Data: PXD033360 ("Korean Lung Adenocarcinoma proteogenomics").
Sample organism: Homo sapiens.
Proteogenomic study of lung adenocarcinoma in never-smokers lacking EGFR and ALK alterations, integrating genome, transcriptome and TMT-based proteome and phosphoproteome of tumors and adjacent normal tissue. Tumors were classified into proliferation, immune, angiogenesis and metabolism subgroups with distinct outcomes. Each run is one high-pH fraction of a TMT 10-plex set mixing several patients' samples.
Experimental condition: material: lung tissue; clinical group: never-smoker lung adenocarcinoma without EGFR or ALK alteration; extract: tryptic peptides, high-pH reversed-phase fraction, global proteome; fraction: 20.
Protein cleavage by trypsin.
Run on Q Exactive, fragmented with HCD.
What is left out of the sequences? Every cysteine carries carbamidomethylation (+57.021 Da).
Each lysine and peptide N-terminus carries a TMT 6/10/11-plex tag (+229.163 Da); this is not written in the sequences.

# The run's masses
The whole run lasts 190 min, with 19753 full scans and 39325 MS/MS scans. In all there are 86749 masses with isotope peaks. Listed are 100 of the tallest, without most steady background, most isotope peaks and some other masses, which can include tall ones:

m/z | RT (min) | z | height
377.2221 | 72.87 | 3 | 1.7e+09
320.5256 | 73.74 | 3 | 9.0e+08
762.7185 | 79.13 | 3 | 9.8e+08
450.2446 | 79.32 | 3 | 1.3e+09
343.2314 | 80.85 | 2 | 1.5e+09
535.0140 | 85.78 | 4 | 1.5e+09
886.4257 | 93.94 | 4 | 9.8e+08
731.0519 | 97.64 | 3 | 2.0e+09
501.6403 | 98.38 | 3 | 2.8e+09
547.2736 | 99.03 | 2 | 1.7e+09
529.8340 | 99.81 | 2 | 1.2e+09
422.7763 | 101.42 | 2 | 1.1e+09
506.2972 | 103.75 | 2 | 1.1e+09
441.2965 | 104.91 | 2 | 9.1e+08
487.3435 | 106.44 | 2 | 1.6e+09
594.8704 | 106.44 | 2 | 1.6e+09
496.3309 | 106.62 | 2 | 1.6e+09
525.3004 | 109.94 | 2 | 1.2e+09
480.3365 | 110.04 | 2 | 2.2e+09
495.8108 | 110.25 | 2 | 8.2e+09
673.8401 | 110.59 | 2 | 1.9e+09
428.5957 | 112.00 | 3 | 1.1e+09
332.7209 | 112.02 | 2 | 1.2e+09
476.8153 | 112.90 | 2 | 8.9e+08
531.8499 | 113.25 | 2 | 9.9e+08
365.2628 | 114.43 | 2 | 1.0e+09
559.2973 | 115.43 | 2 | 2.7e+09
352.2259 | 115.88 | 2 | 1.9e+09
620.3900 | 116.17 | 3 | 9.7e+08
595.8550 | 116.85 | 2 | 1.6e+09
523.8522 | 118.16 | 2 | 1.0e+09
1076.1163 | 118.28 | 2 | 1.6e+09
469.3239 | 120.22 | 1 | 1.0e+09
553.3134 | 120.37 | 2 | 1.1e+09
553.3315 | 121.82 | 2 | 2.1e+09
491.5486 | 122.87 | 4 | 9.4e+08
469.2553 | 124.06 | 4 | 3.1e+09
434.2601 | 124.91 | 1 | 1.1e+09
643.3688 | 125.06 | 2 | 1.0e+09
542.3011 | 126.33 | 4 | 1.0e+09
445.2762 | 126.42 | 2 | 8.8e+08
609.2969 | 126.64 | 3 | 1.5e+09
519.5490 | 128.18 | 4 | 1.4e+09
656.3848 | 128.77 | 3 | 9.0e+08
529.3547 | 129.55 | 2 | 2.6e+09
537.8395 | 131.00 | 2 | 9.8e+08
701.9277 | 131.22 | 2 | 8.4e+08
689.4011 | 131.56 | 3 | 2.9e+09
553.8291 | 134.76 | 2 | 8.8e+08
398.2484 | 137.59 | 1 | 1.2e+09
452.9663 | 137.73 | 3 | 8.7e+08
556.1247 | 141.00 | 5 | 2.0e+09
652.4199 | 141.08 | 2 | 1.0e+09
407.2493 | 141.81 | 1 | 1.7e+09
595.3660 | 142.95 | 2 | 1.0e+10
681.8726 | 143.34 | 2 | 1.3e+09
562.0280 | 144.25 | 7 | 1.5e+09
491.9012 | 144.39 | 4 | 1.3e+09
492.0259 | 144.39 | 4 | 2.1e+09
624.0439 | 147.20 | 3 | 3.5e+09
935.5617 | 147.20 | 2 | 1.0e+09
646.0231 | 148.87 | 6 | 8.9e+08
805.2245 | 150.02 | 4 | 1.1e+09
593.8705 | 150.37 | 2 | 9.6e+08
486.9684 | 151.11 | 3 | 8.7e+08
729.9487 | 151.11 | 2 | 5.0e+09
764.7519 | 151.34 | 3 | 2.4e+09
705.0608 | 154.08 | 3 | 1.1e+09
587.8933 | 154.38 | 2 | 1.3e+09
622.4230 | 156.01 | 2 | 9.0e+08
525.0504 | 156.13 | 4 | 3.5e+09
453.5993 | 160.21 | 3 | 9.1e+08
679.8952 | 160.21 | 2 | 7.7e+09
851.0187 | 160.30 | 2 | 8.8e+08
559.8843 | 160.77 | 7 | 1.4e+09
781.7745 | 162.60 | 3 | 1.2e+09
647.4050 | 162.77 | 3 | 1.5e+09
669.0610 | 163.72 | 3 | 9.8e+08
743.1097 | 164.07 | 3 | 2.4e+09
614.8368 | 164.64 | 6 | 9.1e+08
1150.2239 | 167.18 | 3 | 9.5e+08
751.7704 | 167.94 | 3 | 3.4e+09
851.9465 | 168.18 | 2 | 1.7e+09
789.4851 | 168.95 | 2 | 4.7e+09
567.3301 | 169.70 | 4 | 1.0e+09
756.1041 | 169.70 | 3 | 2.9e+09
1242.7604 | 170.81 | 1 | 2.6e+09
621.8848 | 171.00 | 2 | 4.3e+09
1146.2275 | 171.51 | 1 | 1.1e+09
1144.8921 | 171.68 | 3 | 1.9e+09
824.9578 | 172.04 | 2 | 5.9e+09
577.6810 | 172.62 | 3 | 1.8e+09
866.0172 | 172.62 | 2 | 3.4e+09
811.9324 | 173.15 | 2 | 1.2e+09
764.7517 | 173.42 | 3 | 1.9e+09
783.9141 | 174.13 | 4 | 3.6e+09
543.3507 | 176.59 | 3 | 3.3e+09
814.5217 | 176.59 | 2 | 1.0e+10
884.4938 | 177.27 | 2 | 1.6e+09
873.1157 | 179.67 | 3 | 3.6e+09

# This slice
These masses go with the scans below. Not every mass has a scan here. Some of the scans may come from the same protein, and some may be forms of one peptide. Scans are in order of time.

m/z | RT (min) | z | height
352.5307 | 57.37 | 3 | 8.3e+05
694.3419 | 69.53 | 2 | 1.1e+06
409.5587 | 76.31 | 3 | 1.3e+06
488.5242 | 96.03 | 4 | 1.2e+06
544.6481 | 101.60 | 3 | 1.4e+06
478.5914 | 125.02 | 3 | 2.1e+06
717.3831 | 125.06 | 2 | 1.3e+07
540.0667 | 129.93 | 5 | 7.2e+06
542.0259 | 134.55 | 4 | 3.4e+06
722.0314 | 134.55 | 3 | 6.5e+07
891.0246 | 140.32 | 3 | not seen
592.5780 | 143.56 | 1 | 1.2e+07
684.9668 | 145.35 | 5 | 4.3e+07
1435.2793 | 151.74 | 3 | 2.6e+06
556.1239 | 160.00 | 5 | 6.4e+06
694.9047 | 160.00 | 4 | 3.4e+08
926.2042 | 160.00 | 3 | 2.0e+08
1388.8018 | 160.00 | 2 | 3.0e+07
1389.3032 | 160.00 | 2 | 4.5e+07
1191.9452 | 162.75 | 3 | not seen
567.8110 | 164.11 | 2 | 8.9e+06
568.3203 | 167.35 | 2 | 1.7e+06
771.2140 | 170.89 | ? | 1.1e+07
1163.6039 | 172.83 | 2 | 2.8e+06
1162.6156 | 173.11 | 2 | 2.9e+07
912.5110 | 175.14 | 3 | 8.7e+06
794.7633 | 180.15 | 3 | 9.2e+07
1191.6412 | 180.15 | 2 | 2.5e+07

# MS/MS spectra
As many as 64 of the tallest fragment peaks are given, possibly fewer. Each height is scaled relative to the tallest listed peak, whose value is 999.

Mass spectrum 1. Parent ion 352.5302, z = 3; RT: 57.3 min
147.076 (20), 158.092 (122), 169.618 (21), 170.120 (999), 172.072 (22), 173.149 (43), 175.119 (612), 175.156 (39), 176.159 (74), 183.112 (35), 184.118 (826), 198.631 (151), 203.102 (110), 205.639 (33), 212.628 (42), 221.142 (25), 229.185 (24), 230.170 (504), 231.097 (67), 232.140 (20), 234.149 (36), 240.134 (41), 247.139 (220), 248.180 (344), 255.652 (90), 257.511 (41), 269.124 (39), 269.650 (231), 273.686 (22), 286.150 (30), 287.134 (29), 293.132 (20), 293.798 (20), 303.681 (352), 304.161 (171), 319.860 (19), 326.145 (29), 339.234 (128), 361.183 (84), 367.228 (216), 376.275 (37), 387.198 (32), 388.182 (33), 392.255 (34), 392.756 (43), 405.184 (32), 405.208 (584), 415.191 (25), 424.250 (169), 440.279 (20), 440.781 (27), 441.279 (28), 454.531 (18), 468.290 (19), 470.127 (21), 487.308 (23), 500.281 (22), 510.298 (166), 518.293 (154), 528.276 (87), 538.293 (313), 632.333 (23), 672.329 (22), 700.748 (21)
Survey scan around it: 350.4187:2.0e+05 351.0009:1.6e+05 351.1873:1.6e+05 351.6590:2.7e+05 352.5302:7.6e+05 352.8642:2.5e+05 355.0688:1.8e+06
Call: HGNITER (99%)
Source protein: Exophilin-5 (EXPH5, Q8NEV8)
Peaks accounted for: y1-NH3+ = 158.092; internal GN = 172.072; y1+ = 175.119; b1++ = 184.118; internal TE-CO = 203.102; b2++ = 212.628; whole tag = 230.170; internal TE = 231.097; b3++ = 269.650; y2-H2O+ = 286.150; y2-NH3+ = 287.134; y2+ = 304.161; a1+ = 339.234; b1+ = 367.228; y3-H2O+ = 387.198; y3-NH3+ = 388.182; y3+ = 405.208; b2+ = 424.250; y4-H2O+ = 500.281; a3+ = 510.298; y4+ = 518.293; b3+ = 538.293; y5+ = 632.333; y6-NH3+ = 672.329

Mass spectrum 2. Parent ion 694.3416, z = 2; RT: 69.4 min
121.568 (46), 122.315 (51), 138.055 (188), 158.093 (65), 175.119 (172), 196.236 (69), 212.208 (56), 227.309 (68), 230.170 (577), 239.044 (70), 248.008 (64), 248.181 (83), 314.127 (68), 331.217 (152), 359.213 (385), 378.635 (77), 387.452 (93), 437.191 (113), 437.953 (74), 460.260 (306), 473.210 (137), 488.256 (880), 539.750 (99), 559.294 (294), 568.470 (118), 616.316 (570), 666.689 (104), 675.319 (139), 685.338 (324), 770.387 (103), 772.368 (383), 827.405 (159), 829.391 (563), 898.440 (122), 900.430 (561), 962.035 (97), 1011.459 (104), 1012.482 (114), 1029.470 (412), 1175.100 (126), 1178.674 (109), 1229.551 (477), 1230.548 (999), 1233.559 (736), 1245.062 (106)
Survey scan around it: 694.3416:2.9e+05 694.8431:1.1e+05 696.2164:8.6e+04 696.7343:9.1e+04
Call: EEAGPGGAGGGGSR (99%)
Source protein: Splicing factor, suppressor of white-apricot homolog (SFSWAP, Q12872)
Peaks accounted for: y1-NH3+ = 158.093; y1+ = 175.119; whole tag = 230.170; a1+ = 331.217; b1+ = 359.213; a2+ = 460.260; y6-NH3+ = 473.210; b2+ = 488.256; b3+ = 559.294; b4+ = 616.316; y9+ = 675.319; prec-H2O++ = 685.338; b6+ = 770.387; y10+ = 772.368; b7+ = 827.405; y11+ = 829.391; b8+ = 898.440; y12+ = 900.430; y13-H2O+ = 1011.459; b10+ = 1012.482; y13+ = 1029.470

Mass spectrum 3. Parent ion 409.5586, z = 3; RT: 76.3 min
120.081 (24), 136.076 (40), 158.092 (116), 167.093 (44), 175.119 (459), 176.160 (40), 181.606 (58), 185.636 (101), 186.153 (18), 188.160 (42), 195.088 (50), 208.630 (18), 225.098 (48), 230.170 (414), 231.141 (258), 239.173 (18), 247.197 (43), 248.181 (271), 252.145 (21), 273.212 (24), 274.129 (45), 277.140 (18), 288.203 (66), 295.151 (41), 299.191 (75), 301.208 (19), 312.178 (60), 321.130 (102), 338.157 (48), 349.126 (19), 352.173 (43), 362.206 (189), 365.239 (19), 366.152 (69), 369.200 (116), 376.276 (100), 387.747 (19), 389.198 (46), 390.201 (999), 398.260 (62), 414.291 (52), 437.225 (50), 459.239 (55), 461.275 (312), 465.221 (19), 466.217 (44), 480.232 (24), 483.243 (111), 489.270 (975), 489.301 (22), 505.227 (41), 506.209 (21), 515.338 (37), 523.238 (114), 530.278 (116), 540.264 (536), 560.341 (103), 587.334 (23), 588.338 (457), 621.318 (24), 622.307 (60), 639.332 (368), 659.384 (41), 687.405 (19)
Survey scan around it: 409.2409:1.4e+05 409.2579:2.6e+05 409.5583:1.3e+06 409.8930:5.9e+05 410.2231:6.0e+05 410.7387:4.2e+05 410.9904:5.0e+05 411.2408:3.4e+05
Call: CVVVGNGHR (99%)
Source protein: CMP-N-acetylneuraminate-beta-galactosamide-alpha-2,3-sialyltransferase 4 (ST3GAL4, Q11206)
Peaks accounted for: y1-NH3+ = 158.092; internal GH-CO = 167.093; y1+ = 175.119; internal GH = 195.088; whole tag = 230.170; y2-NH3+ = 295.151; y2+ = 312.178; y3-NH3+ = 352.173; a1+ = 362.206; internal GNGH = 366.152; y3+ = 369.200; b1+ = 390.201; a2+ = 461.275; y4-NH3+ = 466.217; y4+ = 483.243; b2+ = 489.270; y5-NH3+ = 523.238; y5+ = 540.264; a3+ = 560.341; b3+ = 588.338; y6-NH3+ = 622.307; y6+ = 639.332; b4+ = 687.405

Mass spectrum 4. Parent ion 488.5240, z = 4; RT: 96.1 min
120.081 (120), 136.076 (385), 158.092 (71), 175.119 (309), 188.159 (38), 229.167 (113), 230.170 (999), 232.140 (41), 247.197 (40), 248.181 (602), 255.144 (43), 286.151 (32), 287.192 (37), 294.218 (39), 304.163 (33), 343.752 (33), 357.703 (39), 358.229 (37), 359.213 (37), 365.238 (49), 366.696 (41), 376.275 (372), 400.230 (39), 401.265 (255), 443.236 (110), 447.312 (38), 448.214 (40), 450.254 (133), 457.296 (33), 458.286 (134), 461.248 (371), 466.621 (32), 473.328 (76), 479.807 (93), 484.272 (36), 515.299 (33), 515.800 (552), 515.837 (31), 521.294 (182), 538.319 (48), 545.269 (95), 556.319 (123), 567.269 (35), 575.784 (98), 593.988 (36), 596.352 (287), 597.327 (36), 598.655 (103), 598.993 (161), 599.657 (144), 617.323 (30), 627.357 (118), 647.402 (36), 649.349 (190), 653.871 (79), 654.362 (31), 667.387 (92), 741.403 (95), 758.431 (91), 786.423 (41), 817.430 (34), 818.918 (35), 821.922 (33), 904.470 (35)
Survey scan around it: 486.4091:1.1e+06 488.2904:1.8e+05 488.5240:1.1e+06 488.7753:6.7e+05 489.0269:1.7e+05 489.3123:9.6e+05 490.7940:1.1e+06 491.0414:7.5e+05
Call: KVDNDYNALRER (99%)
Source protein: Unconventional prefoldin RPB5 interactor 1 (URI1, O94763)
Peaks accounted for: imm(Y) = 136.076; y1-NH3+ = 158.092; y1+ = 175.119; whole tag = 230.170; y2-H2O+ = 286.151; b1++ = 294.218; y2+ = 304.163; b2++ = 343.752; b3++ = 401.265; y3-NH3+ = 443.236; b4++ = 458.286; y7++ = 461.248; prec-NH3++++ = 484.272; b5++ = 515.800; y4-NH3+ = 556.319; y9-NH3++ = 567.269; y9++ = 575.784; b6++ = 597.327; y5-NH3+ = 627.357; y6-NH3+ = 741.403; y6+ = 758.431; y7-NH3+ = 904.470

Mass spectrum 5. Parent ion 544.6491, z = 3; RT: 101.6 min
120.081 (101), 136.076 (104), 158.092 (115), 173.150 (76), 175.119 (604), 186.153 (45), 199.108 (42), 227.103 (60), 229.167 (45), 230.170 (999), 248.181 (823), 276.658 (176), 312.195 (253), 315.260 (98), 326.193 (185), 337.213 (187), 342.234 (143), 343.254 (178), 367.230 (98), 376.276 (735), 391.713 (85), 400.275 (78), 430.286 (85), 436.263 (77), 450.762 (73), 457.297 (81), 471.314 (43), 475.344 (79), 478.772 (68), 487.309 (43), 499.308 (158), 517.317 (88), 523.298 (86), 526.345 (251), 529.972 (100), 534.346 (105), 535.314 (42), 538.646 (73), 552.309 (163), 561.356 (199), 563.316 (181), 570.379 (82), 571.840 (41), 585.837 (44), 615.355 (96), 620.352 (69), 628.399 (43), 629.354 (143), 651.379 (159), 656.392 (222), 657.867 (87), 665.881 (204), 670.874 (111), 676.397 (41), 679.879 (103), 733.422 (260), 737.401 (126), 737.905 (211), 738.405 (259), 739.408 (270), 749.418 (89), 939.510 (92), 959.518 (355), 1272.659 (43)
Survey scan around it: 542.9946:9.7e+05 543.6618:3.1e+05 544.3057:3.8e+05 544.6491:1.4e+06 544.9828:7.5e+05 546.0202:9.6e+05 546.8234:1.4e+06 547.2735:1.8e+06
Call: ISSRPEGLTSTVR (99%)
Source protein: Tectonin beta-propeller repeat-containing protein 2 (TECPR2, O15040)
Peaks accounted for: y1-NH3+ = 158.092; y1+ = 175.119; whole tag = 230.170; a1+ = 315.260; b4++ = 337.213; b1+ = 343.254; b2+ = 430.286; b7++ = 478.772; b3-H2O+ = 499.308; b3+ = 517.317; b8++ = 535.314; prec-H2O+++ = 538.646; y5+ = 563.316; b9++ = 585.837; b10-H2O++ = 620.352; b10++ = 629.354; b4-NH3+ = 656.392; b11-H2O++ = 670.874; y6+ = 676.397; b11++ = 679.879; y7+ = 733.422; b7-NH3+ = 939.510; y9+ = 959.518; y12-NH3+ = 1272.659

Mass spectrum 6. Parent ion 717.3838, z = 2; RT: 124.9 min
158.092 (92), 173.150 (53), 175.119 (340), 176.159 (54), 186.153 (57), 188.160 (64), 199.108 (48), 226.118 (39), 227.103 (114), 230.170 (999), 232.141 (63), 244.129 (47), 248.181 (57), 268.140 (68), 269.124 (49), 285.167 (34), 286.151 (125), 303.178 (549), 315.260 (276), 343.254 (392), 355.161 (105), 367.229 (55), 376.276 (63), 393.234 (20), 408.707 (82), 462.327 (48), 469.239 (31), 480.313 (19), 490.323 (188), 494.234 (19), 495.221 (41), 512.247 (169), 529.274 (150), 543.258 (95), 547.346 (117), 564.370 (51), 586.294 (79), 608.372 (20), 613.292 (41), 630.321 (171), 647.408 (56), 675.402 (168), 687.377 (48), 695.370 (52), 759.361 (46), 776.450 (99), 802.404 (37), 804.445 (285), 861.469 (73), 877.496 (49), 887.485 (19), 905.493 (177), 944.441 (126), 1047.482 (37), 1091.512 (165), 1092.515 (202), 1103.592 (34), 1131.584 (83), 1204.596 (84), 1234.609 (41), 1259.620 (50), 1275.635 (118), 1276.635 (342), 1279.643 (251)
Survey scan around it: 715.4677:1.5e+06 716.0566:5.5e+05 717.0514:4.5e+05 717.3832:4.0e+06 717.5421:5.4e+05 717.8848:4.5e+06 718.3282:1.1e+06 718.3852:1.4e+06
Call: LFGQETPEQR (99%)
Source protein: Sorting nexin-4 (SNX4, O95219)
Peaks accounted for: y1-NH3+ = 158.092; y1+ = 175.119; internal TP = 199.108; internal PE = 227.103; whole tag = 230.170; y2-H2O+ = 285.167; y2-NH3+ = 286.151; y2+ = 303.178; a1+ = 315.260; b1+ = 343.254; internal PEQ = 355.161; a2+ = 462.327; b2+ = 490.323; y4-NH3+ = 512.247; y4+ = 529.274; b3+ = 547.346; y5-NH3+ = 613.292; y5+ = 630.321; a4+ = 647.408; b4+ = 675.402; y6+ = 759.361; a5+ = 776.450; b5+ = 804.445; a6+ = 877.496; b6-H2O+ = 887.485; b6+ = 905.493; y8+ = 944.441; y9+ = 1091.512; y9+ 13C = 1092.515; a8+ = 1103.592; b8+ = 1131.584

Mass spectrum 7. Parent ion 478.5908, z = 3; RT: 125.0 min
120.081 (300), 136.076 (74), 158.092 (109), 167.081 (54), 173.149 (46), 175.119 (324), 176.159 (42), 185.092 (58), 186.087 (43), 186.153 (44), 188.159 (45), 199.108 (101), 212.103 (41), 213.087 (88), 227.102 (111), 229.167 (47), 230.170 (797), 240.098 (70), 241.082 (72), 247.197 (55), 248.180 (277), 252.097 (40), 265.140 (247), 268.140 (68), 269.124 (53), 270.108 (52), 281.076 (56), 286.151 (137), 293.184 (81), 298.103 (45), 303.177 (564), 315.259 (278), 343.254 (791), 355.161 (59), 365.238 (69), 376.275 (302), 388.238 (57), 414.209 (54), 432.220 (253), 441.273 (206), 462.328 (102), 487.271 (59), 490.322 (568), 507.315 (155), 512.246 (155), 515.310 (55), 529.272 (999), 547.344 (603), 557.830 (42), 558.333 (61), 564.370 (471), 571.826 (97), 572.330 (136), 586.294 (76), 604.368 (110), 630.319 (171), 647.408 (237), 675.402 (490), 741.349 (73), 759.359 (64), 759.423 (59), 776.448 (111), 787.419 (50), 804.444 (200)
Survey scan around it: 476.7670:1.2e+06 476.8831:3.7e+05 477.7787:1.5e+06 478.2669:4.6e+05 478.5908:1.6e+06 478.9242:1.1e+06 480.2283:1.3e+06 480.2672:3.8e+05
The same neutral mass as scan 6, in a different charge state and at about the same time. Shared peaks include that scan's b3+, b4+, b5+, y1+, y2+, y4+, y5+ and y6+.
Call: LFGQETPEQR (99%)
Source protein: Sorting nexin-4 (SNX4, O95219)
Peaks accounted for: imm(F) = 120.081; y1-NH3+ = 158.092; y1+ = 175.119; internal GQ = 186.087; internal TP = 199.108; internal PE = 227.102; whole tag = 230.170; y4++ = 265.140; y2-NH3+ = 286.151; y2+ = 303.177; a1+ = 315.259; b1+ = 343.254; internal PEQ = 355.161; y3-H2O+ = 414.209; y3+ = 432.220; a2+ = 462.328; b2+ = 490.322; y4-NH3+ = 512.246; y4+ = 529.272; b3+ = 547.344; y5+ = 630.319; a4+ = 647.408; b4+ = 675.402; y6-H2O+ = 741.349; y6+ = 759.359; a5+ = 776.448; b5-NH3+ = 787.419; b5+ = 804.444

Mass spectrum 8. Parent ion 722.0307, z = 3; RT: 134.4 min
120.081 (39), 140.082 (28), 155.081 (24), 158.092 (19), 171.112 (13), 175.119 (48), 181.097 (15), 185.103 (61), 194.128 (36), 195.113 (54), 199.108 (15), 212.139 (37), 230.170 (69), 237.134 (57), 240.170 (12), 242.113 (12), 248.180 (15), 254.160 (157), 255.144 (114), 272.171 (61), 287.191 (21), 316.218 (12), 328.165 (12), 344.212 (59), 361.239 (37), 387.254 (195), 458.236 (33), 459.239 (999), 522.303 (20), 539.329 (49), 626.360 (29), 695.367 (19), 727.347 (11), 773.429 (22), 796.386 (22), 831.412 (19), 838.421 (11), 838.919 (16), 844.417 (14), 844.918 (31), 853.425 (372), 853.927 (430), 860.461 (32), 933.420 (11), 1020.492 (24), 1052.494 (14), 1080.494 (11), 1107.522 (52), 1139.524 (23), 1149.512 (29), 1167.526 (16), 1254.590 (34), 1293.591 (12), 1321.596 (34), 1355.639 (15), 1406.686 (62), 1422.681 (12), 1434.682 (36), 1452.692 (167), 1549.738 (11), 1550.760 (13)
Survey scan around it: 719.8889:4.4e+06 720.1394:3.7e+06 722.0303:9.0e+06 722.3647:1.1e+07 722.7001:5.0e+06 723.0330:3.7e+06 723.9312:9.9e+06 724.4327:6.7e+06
Call: GGDPRPTFSCSFSPGLPR (99%)
Source protein: Advanced glycosylation end product-specific receptor (AGER, Q15109)
Peaks accounted for: imm(F) = 120.081; internal PG = 155.081; y1-NH3+ = 158.092; internal GL = 171.112; y1+ = 175.119; internal PT-H2O = 181.097; internal PT = 199.108; whole tag = 230.170; internal SPG = 242.113; y2-H2O+ = 254.160; y2-NH3+ = 255.144; y2+ = 272.171; b1+ = 287.191; a2+ = 316.218; b2+ = 344.212; b3+ = 459.239; y5-NH3+ = 522.303; y5+ = 539.329; y6+ = 626.360; b5-NH3+ = 695.367; y7+ = 773.429; y14-NH3++ = 796.386; y15-H2O++ = 844.417; y15-NH3++ = 844.918; y15++ = 853.425; y15++ 13C = 853.927; y8+ = 860.461; y9+ = 1020.492; y10+ = 1107.522; y11+ = 1254.590; y12+ = 1355.639; y13-H2O+ = 1434.682; y13+ = 1452.692

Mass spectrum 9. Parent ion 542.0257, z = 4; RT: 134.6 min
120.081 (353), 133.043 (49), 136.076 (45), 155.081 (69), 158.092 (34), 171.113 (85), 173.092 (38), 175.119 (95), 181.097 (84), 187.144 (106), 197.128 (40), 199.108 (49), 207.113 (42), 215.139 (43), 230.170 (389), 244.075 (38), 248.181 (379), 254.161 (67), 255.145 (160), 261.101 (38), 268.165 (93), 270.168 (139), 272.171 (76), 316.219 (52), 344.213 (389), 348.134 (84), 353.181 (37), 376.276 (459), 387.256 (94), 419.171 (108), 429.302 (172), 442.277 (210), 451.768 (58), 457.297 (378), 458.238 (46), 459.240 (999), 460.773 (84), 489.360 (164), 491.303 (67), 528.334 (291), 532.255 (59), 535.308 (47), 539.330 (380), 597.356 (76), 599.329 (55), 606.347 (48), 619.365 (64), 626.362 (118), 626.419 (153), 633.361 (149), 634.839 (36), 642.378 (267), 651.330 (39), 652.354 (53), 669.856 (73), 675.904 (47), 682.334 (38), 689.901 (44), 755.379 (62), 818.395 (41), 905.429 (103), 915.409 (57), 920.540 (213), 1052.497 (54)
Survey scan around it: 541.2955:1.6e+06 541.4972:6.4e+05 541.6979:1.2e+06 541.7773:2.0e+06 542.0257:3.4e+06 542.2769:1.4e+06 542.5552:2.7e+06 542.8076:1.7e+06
Call: GGDPRPTFSCSFSPGLPR with an M+1 precursor (90%)
Source protein: Advanced glycosylation end product-specific receptor (AGER, Q15109)
Peaks accounted for: imm(F) = 120.081; imm(C(cam)) = 133.043; y1-NH3+ = 158.092; y1+ = 175.119; whole tag = 230.170; y2-H2O+ = 254.161; y2-NH3+ = 255.145; internal PGL = 268.165; y5++ = 270.168; y2+ = 272.171; a2+ = 316.219; b2+ = 344.213; y4+ = 442.277; b3+ = 459.240; y5+ = 539.330; internal PRPTF = 599.329; y6+ = 626.362

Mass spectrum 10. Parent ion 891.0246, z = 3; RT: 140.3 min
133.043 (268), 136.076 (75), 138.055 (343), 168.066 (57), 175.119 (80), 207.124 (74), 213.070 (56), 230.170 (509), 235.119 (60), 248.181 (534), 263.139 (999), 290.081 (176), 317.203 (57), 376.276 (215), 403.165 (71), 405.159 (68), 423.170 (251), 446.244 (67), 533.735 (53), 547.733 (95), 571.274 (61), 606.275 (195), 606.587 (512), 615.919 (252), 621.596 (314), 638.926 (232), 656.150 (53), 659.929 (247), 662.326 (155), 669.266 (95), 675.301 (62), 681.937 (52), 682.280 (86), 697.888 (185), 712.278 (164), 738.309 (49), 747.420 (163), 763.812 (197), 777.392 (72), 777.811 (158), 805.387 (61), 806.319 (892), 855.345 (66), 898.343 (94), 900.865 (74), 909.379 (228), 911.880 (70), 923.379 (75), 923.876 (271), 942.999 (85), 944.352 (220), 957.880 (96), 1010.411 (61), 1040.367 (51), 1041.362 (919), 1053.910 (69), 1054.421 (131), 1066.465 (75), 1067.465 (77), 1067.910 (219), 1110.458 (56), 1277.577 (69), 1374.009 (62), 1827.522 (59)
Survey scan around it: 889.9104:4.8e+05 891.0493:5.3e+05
Call: no confident match

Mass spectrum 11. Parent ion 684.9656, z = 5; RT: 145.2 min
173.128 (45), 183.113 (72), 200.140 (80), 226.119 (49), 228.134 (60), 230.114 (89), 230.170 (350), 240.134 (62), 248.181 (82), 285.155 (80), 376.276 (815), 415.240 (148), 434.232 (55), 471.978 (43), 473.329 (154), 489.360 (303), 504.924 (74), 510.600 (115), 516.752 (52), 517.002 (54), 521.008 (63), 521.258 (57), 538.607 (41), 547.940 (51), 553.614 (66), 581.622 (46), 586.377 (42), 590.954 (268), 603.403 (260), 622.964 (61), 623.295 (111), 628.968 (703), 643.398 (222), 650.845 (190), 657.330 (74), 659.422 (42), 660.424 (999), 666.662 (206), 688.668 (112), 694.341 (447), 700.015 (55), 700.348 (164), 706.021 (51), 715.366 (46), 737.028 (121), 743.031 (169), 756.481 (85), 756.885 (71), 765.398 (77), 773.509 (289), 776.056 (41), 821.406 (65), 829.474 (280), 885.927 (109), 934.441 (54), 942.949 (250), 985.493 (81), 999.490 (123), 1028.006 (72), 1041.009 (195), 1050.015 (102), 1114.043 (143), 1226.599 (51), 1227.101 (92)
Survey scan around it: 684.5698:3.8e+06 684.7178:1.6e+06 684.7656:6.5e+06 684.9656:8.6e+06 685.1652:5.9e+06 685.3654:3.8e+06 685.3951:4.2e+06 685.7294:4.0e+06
Call: RITNDAREDEM[Oxidation]EENLTQVGSILGNLK with an M+1 precursor (85%); alternatively anything else (15%)
Source protein: Synaptosomal-associated protein 23 (SNAP23, O00161)
Peaks accounted for: whole tag = 230.170; internal QVG = 285.155; y1+ = 376.276; b5++ = 415.240; b9+++ = 434.232; y2+ = 489.360; y3-NH3+ = 586.377; y3+ = 603.403; y4-NH3+ = 643.398; b9++ = 650.845; y4+ = 660.424; b10++ = 715.366; y5-NH3+ = 756.481; y5+ = 773.509; b5+ = 829.474

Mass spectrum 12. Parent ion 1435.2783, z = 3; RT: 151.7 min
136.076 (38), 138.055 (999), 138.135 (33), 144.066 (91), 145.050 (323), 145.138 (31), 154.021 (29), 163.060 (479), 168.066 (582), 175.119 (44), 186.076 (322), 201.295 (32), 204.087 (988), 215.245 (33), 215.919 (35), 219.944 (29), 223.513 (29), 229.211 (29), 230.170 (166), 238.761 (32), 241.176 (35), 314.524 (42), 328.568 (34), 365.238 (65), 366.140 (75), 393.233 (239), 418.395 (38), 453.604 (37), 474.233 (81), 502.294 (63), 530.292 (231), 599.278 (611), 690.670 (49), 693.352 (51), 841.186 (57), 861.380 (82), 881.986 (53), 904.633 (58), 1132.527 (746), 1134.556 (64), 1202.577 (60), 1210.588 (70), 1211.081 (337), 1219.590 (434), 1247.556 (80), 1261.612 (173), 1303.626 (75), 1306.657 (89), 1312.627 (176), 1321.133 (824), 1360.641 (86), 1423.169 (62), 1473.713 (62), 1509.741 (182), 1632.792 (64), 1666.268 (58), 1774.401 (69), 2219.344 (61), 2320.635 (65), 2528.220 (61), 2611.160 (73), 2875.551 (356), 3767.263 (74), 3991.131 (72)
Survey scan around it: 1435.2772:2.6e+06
Call: YHYN[Glycan:HexNAc2Hex9]GTLLDGTLFDSSYSR with an M+1 precursor (90%)
Source protein: Peptidyl-prolyl cis-trans isomerase FKBP9 (FKBP9, O95302)
Peaks accounted for: imm(Y) = 136.076; HexNAc fragment = 138.055; HexNAc fragment = 144.066; HexNAc-2H2O = 168.066; y1+ = 175.119; HexNAc-H2O = 186.076; HexNAc = 204.087; whole tag = 230.170; a1+ = 365.238; HexHexNAc = 366.140; b1+ = 393.233; b6-H2O++ = 474.233; a2+ = 502.294; b2+ = 530.292; y5+ = 599.278; b3+ = 693.352; y7+ = 861.380; y10+ = 1132.527; Y0++ = 1219.590; y11+ = 1247.556; b9+ = 1306.657; Y1++ = 1321.133; y12+ = 1360.641; y13+ = 1473.713

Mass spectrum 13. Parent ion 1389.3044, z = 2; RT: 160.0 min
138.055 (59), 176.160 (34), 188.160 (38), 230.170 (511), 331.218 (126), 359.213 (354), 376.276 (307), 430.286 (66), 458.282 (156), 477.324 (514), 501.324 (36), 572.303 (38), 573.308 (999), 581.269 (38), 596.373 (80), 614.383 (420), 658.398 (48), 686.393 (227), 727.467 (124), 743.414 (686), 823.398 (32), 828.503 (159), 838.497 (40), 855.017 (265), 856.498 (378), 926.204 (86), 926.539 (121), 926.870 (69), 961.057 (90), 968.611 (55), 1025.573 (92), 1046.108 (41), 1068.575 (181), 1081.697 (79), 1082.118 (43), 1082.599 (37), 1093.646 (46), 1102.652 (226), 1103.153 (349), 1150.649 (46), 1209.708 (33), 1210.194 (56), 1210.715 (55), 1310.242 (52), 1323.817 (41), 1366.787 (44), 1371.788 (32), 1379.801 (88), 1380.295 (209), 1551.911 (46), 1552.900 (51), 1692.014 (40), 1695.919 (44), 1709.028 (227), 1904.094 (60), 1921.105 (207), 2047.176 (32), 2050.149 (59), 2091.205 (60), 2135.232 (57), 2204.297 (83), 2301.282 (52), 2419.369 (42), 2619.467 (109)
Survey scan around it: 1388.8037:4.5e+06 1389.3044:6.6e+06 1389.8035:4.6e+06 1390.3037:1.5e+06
Call: EVDIGIPDATGRLEILQIHTK with an M+1 precursor (99%)
Source protein: Transitional endoplasmic reticulum ATPase (VCP, P55072)
Peaks accounted for: whole tag = 230.170; a1+ = 331.218; b1+ = 359.213; y1+ = 376.276; a2+ = 430.286; b2+ = 458.282; y2+ = 477.324; b3+ = 573.308; y3-H2O+ = 596.373; y3+ = 614.383; a4+ = 658.398; b4+ = 686.393; y4+ = 727.467; b5+ = 743.414; a6+ = 828.503; y13++ = 855.017; b6+ = 856.498; y15++ = 961.057; y6+ = 968.611; b17++ = 1025.573; y17++ = 1046.108; b8+ = 1068.575; y7+ = 1081.697; b18++ = 1082.118; y18-H2O++ = 1093.646; y18++ = 1102.652; y18++ 13C = 1103.153; b19++ = 1150.649; y20++ = 1209.708; y9+ = 1323.817; prec-H2O++ = 1379.801; prec-NH3++ = 1380.295; y13-NH3+ = 1692.014; b14+ = 1695.919; y13+ = 1709.028; y15+ = 1921.105; b17+ = 2050.149; y17+ = 2091.205; y18+ = 2204.297

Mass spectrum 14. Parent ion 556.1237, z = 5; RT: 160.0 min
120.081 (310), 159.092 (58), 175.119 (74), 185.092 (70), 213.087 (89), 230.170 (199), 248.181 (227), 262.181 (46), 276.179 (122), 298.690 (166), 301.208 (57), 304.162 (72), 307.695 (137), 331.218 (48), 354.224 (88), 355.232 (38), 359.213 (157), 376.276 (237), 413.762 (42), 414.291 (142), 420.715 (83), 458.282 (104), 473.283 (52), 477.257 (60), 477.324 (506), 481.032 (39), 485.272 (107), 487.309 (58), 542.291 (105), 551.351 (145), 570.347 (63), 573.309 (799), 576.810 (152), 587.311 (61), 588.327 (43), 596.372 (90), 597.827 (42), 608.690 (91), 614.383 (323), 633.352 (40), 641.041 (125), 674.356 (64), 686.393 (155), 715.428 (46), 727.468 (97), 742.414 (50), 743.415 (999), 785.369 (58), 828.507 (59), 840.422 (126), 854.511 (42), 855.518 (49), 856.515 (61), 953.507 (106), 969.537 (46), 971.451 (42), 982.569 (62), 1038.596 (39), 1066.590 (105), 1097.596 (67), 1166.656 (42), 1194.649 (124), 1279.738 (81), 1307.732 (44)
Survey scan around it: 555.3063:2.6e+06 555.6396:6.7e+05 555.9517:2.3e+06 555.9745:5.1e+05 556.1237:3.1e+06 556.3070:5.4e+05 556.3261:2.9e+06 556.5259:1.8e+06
Call: EVDIGIPDATGRLEILQIHTK (98%)
Source protein: Transitional endoplasmic reticulum ATPase (VCP, P55072)
Peaks accounted for: internal PD-CO = 185.092; internal PD = 213.087; whole tag = 230.170; y3-H2O++ = 298.690; y3++ = 307.695; a1+ = 331.218; y4-H2O++ = 355.232; b1+ = 359.213; y1+ = 376.276; b2+ = 458.282; y2+ = 477.324; y13+++ = 570.347; b3+ = 573.309; y3-H2O+ = 596.372; y14+++ = 608.690; y3+ = 614.383; y15+++ = 641.041; b4+ = 686.393; y4+ = 727.468; b5+ = 743.415; y5+ = 855.518

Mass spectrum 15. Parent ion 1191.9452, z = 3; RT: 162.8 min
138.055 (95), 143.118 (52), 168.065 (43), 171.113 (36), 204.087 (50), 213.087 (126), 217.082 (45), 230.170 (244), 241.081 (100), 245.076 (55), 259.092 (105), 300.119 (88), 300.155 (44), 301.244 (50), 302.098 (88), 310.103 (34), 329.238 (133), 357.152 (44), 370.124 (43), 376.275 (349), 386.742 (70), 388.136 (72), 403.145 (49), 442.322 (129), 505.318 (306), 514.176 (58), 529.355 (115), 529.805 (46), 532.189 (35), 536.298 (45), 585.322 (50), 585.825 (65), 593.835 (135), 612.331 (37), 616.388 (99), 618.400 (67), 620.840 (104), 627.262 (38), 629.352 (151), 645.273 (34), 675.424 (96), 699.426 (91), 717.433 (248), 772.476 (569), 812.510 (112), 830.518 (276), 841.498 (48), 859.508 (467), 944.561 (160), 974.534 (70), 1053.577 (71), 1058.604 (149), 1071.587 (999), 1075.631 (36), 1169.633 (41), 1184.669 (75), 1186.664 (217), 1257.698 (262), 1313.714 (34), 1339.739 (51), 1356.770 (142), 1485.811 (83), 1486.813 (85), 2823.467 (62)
Call: VLSSTINNQAVETDEGIEEEIPDSPGIEK with an M+2 precursor (99%)
Source protein: Rho GTPase-activating protein 12 (ARHGAP12, Q8IWW6)
Peaks accounted for: internal AV-CO = 143.118; internal AV = 171.113; internal PD = 213.087; internal TD = 217.082; whole tag = 230.170; internal EE-H2O = 241.081; internal DE = 245.076; internal EE = 259.092; internal PDS = 300.119; internal AVE = 300.155; a1+ = 301.244; internal DEG = 302.098; b1+ = 329.238; internal NNQ = 357.152; internal EEE-H2O = 370.124; y1+ = 376.275; y5++ = 386.742; internal EEE = 388.136; internal TDEG = 403.145; b2+ = 442.322; y2+ = 505.318; b3+ = 529.355; y8++ = 536.298; b4+ = 616.388; y3+ = 618.400; y4+ = 675.424; b5-H2O+ = 699.426; b5+ = 717.433; y5+ = 772.476; b6-H2O+ = 812.510; b6+ = 830.518; y6-H2O+ = 841.498; y6+ = 859.508; b7+ = 944.561; y7+ = 974.534; y8-H2O+ = 1053.577; b8+ = 1058.604; y8+ = 1071.587; b9-NH3+ = 1169.633; y9+ = 1184.669; b9+ = 1186.664; b10+ = 1257.698; y10+ = 1313.714; b11-NH3+ = 1339.739; b11+ = 1356.770; b12+ = 1485.811; b12+ 13C = 1486.813

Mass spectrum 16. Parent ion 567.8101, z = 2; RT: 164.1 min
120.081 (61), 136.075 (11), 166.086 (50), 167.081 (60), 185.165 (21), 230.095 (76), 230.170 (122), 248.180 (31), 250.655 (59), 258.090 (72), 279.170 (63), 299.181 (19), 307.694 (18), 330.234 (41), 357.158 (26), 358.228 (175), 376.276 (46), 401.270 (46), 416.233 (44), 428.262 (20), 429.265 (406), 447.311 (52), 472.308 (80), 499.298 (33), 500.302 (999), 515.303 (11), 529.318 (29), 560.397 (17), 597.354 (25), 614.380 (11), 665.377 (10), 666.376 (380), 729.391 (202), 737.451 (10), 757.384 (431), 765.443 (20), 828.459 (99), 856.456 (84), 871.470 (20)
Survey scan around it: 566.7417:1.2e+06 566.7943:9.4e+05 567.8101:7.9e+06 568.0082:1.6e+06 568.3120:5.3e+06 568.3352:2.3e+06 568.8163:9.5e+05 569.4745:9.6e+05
Call: QAAPCVLF (99%)
Source protein: Transitional endoplasmic reticulum ATPase (VCP, P55072)
Peaks accounted for: imm(F) = 120.081; y1+ = 166.086; internal PC-CO = 230.095; whole tag = 230.170; internal PC = 258.090; y2+ = 279.170; a1+ = 330.234; internal PCV = 357.158; b1+ = 358.228; a2+ = 401.270; b2+ = 429.265; a3+ = 472.308; b3+ = 500.302; b4+ = 597.354; a5+ = 729.391; b5+ = 757.384; a6+ = 828.459; b6+ = 856.456

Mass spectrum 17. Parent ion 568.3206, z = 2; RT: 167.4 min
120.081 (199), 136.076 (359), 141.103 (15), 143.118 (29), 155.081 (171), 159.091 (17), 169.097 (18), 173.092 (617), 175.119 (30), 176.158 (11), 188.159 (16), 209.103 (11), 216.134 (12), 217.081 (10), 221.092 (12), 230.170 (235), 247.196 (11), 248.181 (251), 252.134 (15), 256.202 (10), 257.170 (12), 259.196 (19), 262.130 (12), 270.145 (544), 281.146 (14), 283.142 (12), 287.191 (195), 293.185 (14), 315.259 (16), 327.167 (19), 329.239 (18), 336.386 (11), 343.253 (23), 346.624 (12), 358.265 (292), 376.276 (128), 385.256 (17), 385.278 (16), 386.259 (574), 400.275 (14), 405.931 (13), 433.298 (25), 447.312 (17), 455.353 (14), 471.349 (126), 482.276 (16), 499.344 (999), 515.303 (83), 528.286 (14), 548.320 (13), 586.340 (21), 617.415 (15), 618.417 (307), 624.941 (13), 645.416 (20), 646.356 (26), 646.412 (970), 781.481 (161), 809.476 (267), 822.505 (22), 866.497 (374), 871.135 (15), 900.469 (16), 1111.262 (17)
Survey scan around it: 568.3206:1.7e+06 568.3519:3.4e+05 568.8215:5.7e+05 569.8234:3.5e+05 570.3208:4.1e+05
Call: GVLFYGPPG (99%)
Source protein: Transitional endoplasmic reticulum ATPase (VCP, P55072)
Peaks accounted for: imm(F) = 120.081; imm(Y) = 136.076; y2-H2O+ = 155.081; y2+ = 173.092; internal YG = 221.092; whole tag = 230.170; y3-H2O+ = 252.134; a1+ = 259.196; y3+ = 270.145; b1+ = 287.191; y4+ = 327.167; a2+ = 358.265; b2+ = 386.259; a3+ = 471.349; b3+ = 499.344; a4+ = 618.417; b4+ = 646.412; a5+ = 781.481; b5+ = 809.476; b6+ = 866.497

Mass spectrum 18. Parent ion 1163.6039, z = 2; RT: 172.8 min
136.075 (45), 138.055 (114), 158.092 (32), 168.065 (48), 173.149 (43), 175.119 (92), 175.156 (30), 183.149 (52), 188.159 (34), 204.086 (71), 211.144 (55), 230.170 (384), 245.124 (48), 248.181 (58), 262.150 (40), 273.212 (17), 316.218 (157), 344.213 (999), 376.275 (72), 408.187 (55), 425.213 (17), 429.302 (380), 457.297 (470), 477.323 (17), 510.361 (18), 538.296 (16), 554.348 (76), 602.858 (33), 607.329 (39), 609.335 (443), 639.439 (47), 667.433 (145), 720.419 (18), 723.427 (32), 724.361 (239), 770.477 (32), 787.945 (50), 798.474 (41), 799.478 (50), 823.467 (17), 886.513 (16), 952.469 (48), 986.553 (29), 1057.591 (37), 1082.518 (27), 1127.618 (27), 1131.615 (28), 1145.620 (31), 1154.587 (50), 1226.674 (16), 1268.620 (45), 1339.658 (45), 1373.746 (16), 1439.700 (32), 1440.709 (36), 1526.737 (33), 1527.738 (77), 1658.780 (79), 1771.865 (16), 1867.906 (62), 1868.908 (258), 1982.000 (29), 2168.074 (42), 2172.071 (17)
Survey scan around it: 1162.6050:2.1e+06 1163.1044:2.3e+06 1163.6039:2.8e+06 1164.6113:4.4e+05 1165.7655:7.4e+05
Call: NLPIMSTASVEIDDALYSR with an M+2 precursor (99%)
Source protein: Ubiquitin-like modifier-activating enzyme 6 (UBA6, A0AVT1)
Peaks accounted for: imm(Y) = 136.075; y1-NH3+ = 158.092; y1+ = 175.119; internal LP-CO = 183.149; internal LP = 211.144; whole tag = 230.170; y2-NH3+ = 245.124; y2+ = 262.150; a1+ = 316.218; b1+ = 344.213; y3-NH3+ = 408.187; y3+ = 425.213; a2+ = 429.302; b2+ = 457.297; y4+ = 538.296; b3+ = 554.348; y5+ = 609.335; a4+ = 639.439; b4+ = 667.433; y6+ = 724.361; a5+ = 770.477; b5+ = 798.474; b5+ 13C = 799.478; y8+ = 952.469; b7+ = 986.553; b8+ = 1057.591; b10-NH3+ = 1226.674; y13+ = 1439.700; y13+ 13C = 1440.709; y14+ = 1526.737; y14+ 13C = 1527.738; y17+ = 1867.906; y17+ 13C = 1868.908

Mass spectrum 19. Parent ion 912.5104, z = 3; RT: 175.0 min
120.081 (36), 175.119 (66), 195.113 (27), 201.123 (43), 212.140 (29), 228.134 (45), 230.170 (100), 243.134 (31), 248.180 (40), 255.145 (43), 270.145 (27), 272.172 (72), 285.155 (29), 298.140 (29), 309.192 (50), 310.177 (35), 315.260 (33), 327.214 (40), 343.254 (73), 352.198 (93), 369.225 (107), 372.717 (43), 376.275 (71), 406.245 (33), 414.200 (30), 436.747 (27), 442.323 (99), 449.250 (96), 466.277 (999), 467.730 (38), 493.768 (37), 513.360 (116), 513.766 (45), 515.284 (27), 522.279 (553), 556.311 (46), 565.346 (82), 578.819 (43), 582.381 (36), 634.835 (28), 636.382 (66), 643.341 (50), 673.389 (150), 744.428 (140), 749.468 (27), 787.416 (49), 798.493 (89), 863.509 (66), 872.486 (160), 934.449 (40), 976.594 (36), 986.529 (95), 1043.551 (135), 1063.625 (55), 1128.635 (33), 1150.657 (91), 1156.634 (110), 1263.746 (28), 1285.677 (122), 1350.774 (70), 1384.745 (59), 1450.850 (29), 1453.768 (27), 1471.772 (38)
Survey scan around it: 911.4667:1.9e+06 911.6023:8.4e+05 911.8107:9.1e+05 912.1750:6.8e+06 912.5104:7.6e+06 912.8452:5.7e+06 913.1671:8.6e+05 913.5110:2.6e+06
Call: LVACAQNGLEVSLSSLNLAVPPPR with an M+1 precursor (99%)
Source protein: Epidermal growth factor receptor substrate 15 (EPS15, P42566)
Peaks accounted for: y1+ = 175.119; internal PP = 195.113; internal SL = 201.123; internal LN = 228.134; whole tag = 230.170; internal LE = 243.134; y2-NH3+ = 255.145; y2+ = 272.172; internal NGL = 285.155; a1+ = 315.260; b1+ = 343.254; y3-NH3+ = 352.198; y3+ = 369.225; internal NGLE = 414.200; b2+ = 442.323; y4-NH3+ = 449.250; y4+ = 466.277; b3+ = 513.360; y5+ = 565.346; y6+ = 636.382; b4+ = 673.389; b5+ = 744.428; y7+ = 749.468; y8+ = 863.509; b6+ = 872.486; y9+ = 976.594; b7+ = 986.529; b8+ = 1043.551; y10+ = 1063.625; a9+ = 1128.635; y11+ = 1150.657; b9+ = 1156.634; y12+ = 1263.746; b10+ = 1285.677; y13+ = 1350.774; b11+ = 1384.745; b12-H2O+ = 1453.768; b12+ = 1471.772

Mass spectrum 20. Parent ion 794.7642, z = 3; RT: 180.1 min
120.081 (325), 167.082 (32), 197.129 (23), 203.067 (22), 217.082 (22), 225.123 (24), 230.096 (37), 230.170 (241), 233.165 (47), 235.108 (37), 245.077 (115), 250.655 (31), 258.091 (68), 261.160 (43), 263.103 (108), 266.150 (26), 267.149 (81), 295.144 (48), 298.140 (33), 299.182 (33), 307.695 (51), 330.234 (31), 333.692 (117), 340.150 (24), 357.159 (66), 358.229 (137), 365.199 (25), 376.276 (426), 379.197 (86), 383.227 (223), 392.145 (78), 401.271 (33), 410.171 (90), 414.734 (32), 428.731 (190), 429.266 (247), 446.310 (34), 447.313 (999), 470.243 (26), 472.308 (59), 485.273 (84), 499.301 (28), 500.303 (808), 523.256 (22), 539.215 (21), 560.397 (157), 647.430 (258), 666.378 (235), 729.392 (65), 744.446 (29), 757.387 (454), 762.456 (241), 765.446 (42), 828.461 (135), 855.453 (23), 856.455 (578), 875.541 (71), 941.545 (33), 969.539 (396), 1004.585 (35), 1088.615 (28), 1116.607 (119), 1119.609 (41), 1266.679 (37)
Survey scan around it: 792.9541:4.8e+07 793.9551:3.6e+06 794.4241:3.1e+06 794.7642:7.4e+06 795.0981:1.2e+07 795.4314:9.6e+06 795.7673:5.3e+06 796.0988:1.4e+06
Compared with scan 16, this peptide measures about 1247.67 Da heavier. Shared peaks include scan 16's b1+, b2+, b3+, b5+ and b6+.
Call: QAAPCVLFFDELDSIAK (99%)
Source protein: Transitional endoplasmic reticulum ATPase (VCP, P55072)
Peaks accounted for: imm(F) = 120.081; internal DS = 203.067; internal DE-CO = 217.082; internal PC-CO = 230.096; whole tag = 230.170; internal LF-CO = 233.165; internal FD-CO = 235.108; internal DE = 245.077; internal PC = 258.091; internal LF = 261.160; internal FD = 263.103; internal FF-CO = 267.149; internal FF = 295.144; a1+ = 330.234; internal PCV = 357.159; b1+ = 358.229; y1+ = 376.276; internal FDE = 392.145; a2+ = 401.271; internal FFD = 410.171; b2+ = 429.266; y2+ = 447.313; internal PCVL = 470.243; a3+ = 472.308; b3+ = 500.303; internal LFFD = 523.256; internal FFDE = 539.215; y3+ = 560.397; y4+ = 647.430; a5+ = 729.392; y5-H2O+ = 744.446; b5+ = 757.387; y5+ = 762.456; a6+ = 828.461; b6+ = 856.455; y6+ = 875.541; a7+ = 941.545; b7+ = 969.539; y7+ = 1004.585; a8+ = 1088.615; b8+ = 1116.607; y8+ = 1119.609; y9+ = 1266.679

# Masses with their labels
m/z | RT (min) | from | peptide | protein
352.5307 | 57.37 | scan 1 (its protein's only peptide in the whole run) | HGNITER | EXPH5 (rests on one peptide)
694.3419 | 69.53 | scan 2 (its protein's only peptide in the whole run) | EEAGPGGAGGGGSR | SFSWAP (rests on one peptide)
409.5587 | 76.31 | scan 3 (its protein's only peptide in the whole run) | CVVVGNGHR | ST3GAL4 (rests on one peptide)
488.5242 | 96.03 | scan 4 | KVDNDYNALRER | URI1
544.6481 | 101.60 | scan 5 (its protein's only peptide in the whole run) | ISSRPEGLTSTVR | TECPR2 (rests on one peptide)
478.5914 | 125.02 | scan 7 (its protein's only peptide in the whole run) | LFGQETPEQR | SNX4 (rests on one peptide)
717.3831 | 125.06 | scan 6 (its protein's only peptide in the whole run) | LFGQETPEQR | SNX4 (rests on one peptide)
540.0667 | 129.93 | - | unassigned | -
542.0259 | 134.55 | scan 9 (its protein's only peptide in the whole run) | GGDPRPTFSCSFSPGLPR with an M+1 precursor | AGER (rests on one peptide)
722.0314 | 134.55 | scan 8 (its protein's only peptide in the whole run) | GGDPRPTFSCSFSPGLPR | AGER (rests on one peptide)
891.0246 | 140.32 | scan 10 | unassigned | -
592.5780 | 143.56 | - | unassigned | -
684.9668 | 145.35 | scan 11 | RITNDAREDEM[Oxidation]EENLTQVGSILGNLK with an M+1 precursor | SNAP23
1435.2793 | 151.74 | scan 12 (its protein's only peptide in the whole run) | YHYN[Glycan:HexNAc2Hex9]GTLLDGTLFDSSYSR with an M+1 precursor | FKBP9 (rests on one peptide)
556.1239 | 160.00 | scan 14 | EVDIGIPDATGRLEILQIHTK | VCP
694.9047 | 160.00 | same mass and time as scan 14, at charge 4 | EVDIGIPDATGRLEILQIHTK | VCP
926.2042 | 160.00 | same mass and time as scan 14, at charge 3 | EVDIGIPDATGRLEILQIHTK | VCP
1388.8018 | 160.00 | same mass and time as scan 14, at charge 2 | EVDIGIPDATGRLEILQIHTK | VCP
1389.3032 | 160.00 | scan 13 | EVDIGIPDATGRLEILQIHTK with an M+1 precursor | VCP
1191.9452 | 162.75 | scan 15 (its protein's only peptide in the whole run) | VLSSTINNQAVETDEGIEEEIPDSPGIEK with an M+2 precursor | ARHGAP12 (rests on one peptide)
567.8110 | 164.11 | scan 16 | QAAPCVLF | VCP
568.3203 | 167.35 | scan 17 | GVLFYGPPG | VCP
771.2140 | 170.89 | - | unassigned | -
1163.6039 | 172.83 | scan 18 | NLPIMSTASVEIDDALYSR with an M+2 precursor | UBA6
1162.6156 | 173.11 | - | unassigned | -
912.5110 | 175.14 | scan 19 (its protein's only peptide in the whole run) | LVACAQNGLEVSLSSLNLAVPPPR with an M+1 precursor | EPS15 (rests on one peptide)
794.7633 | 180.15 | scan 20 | QAAPCVLFFDELDSIAK | VCP
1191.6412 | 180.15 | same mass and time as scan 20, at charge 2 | QAAPCVLFFDELDSIAK | VCP

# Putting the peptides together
- Scans 13, 14, 16, 17 and 20: 4 peptides of Transitional endoplasmic reticulum ATPase (VCP, P55072). These scans cover residues 366-386, 513-521 and 568-584 of its 806 residues.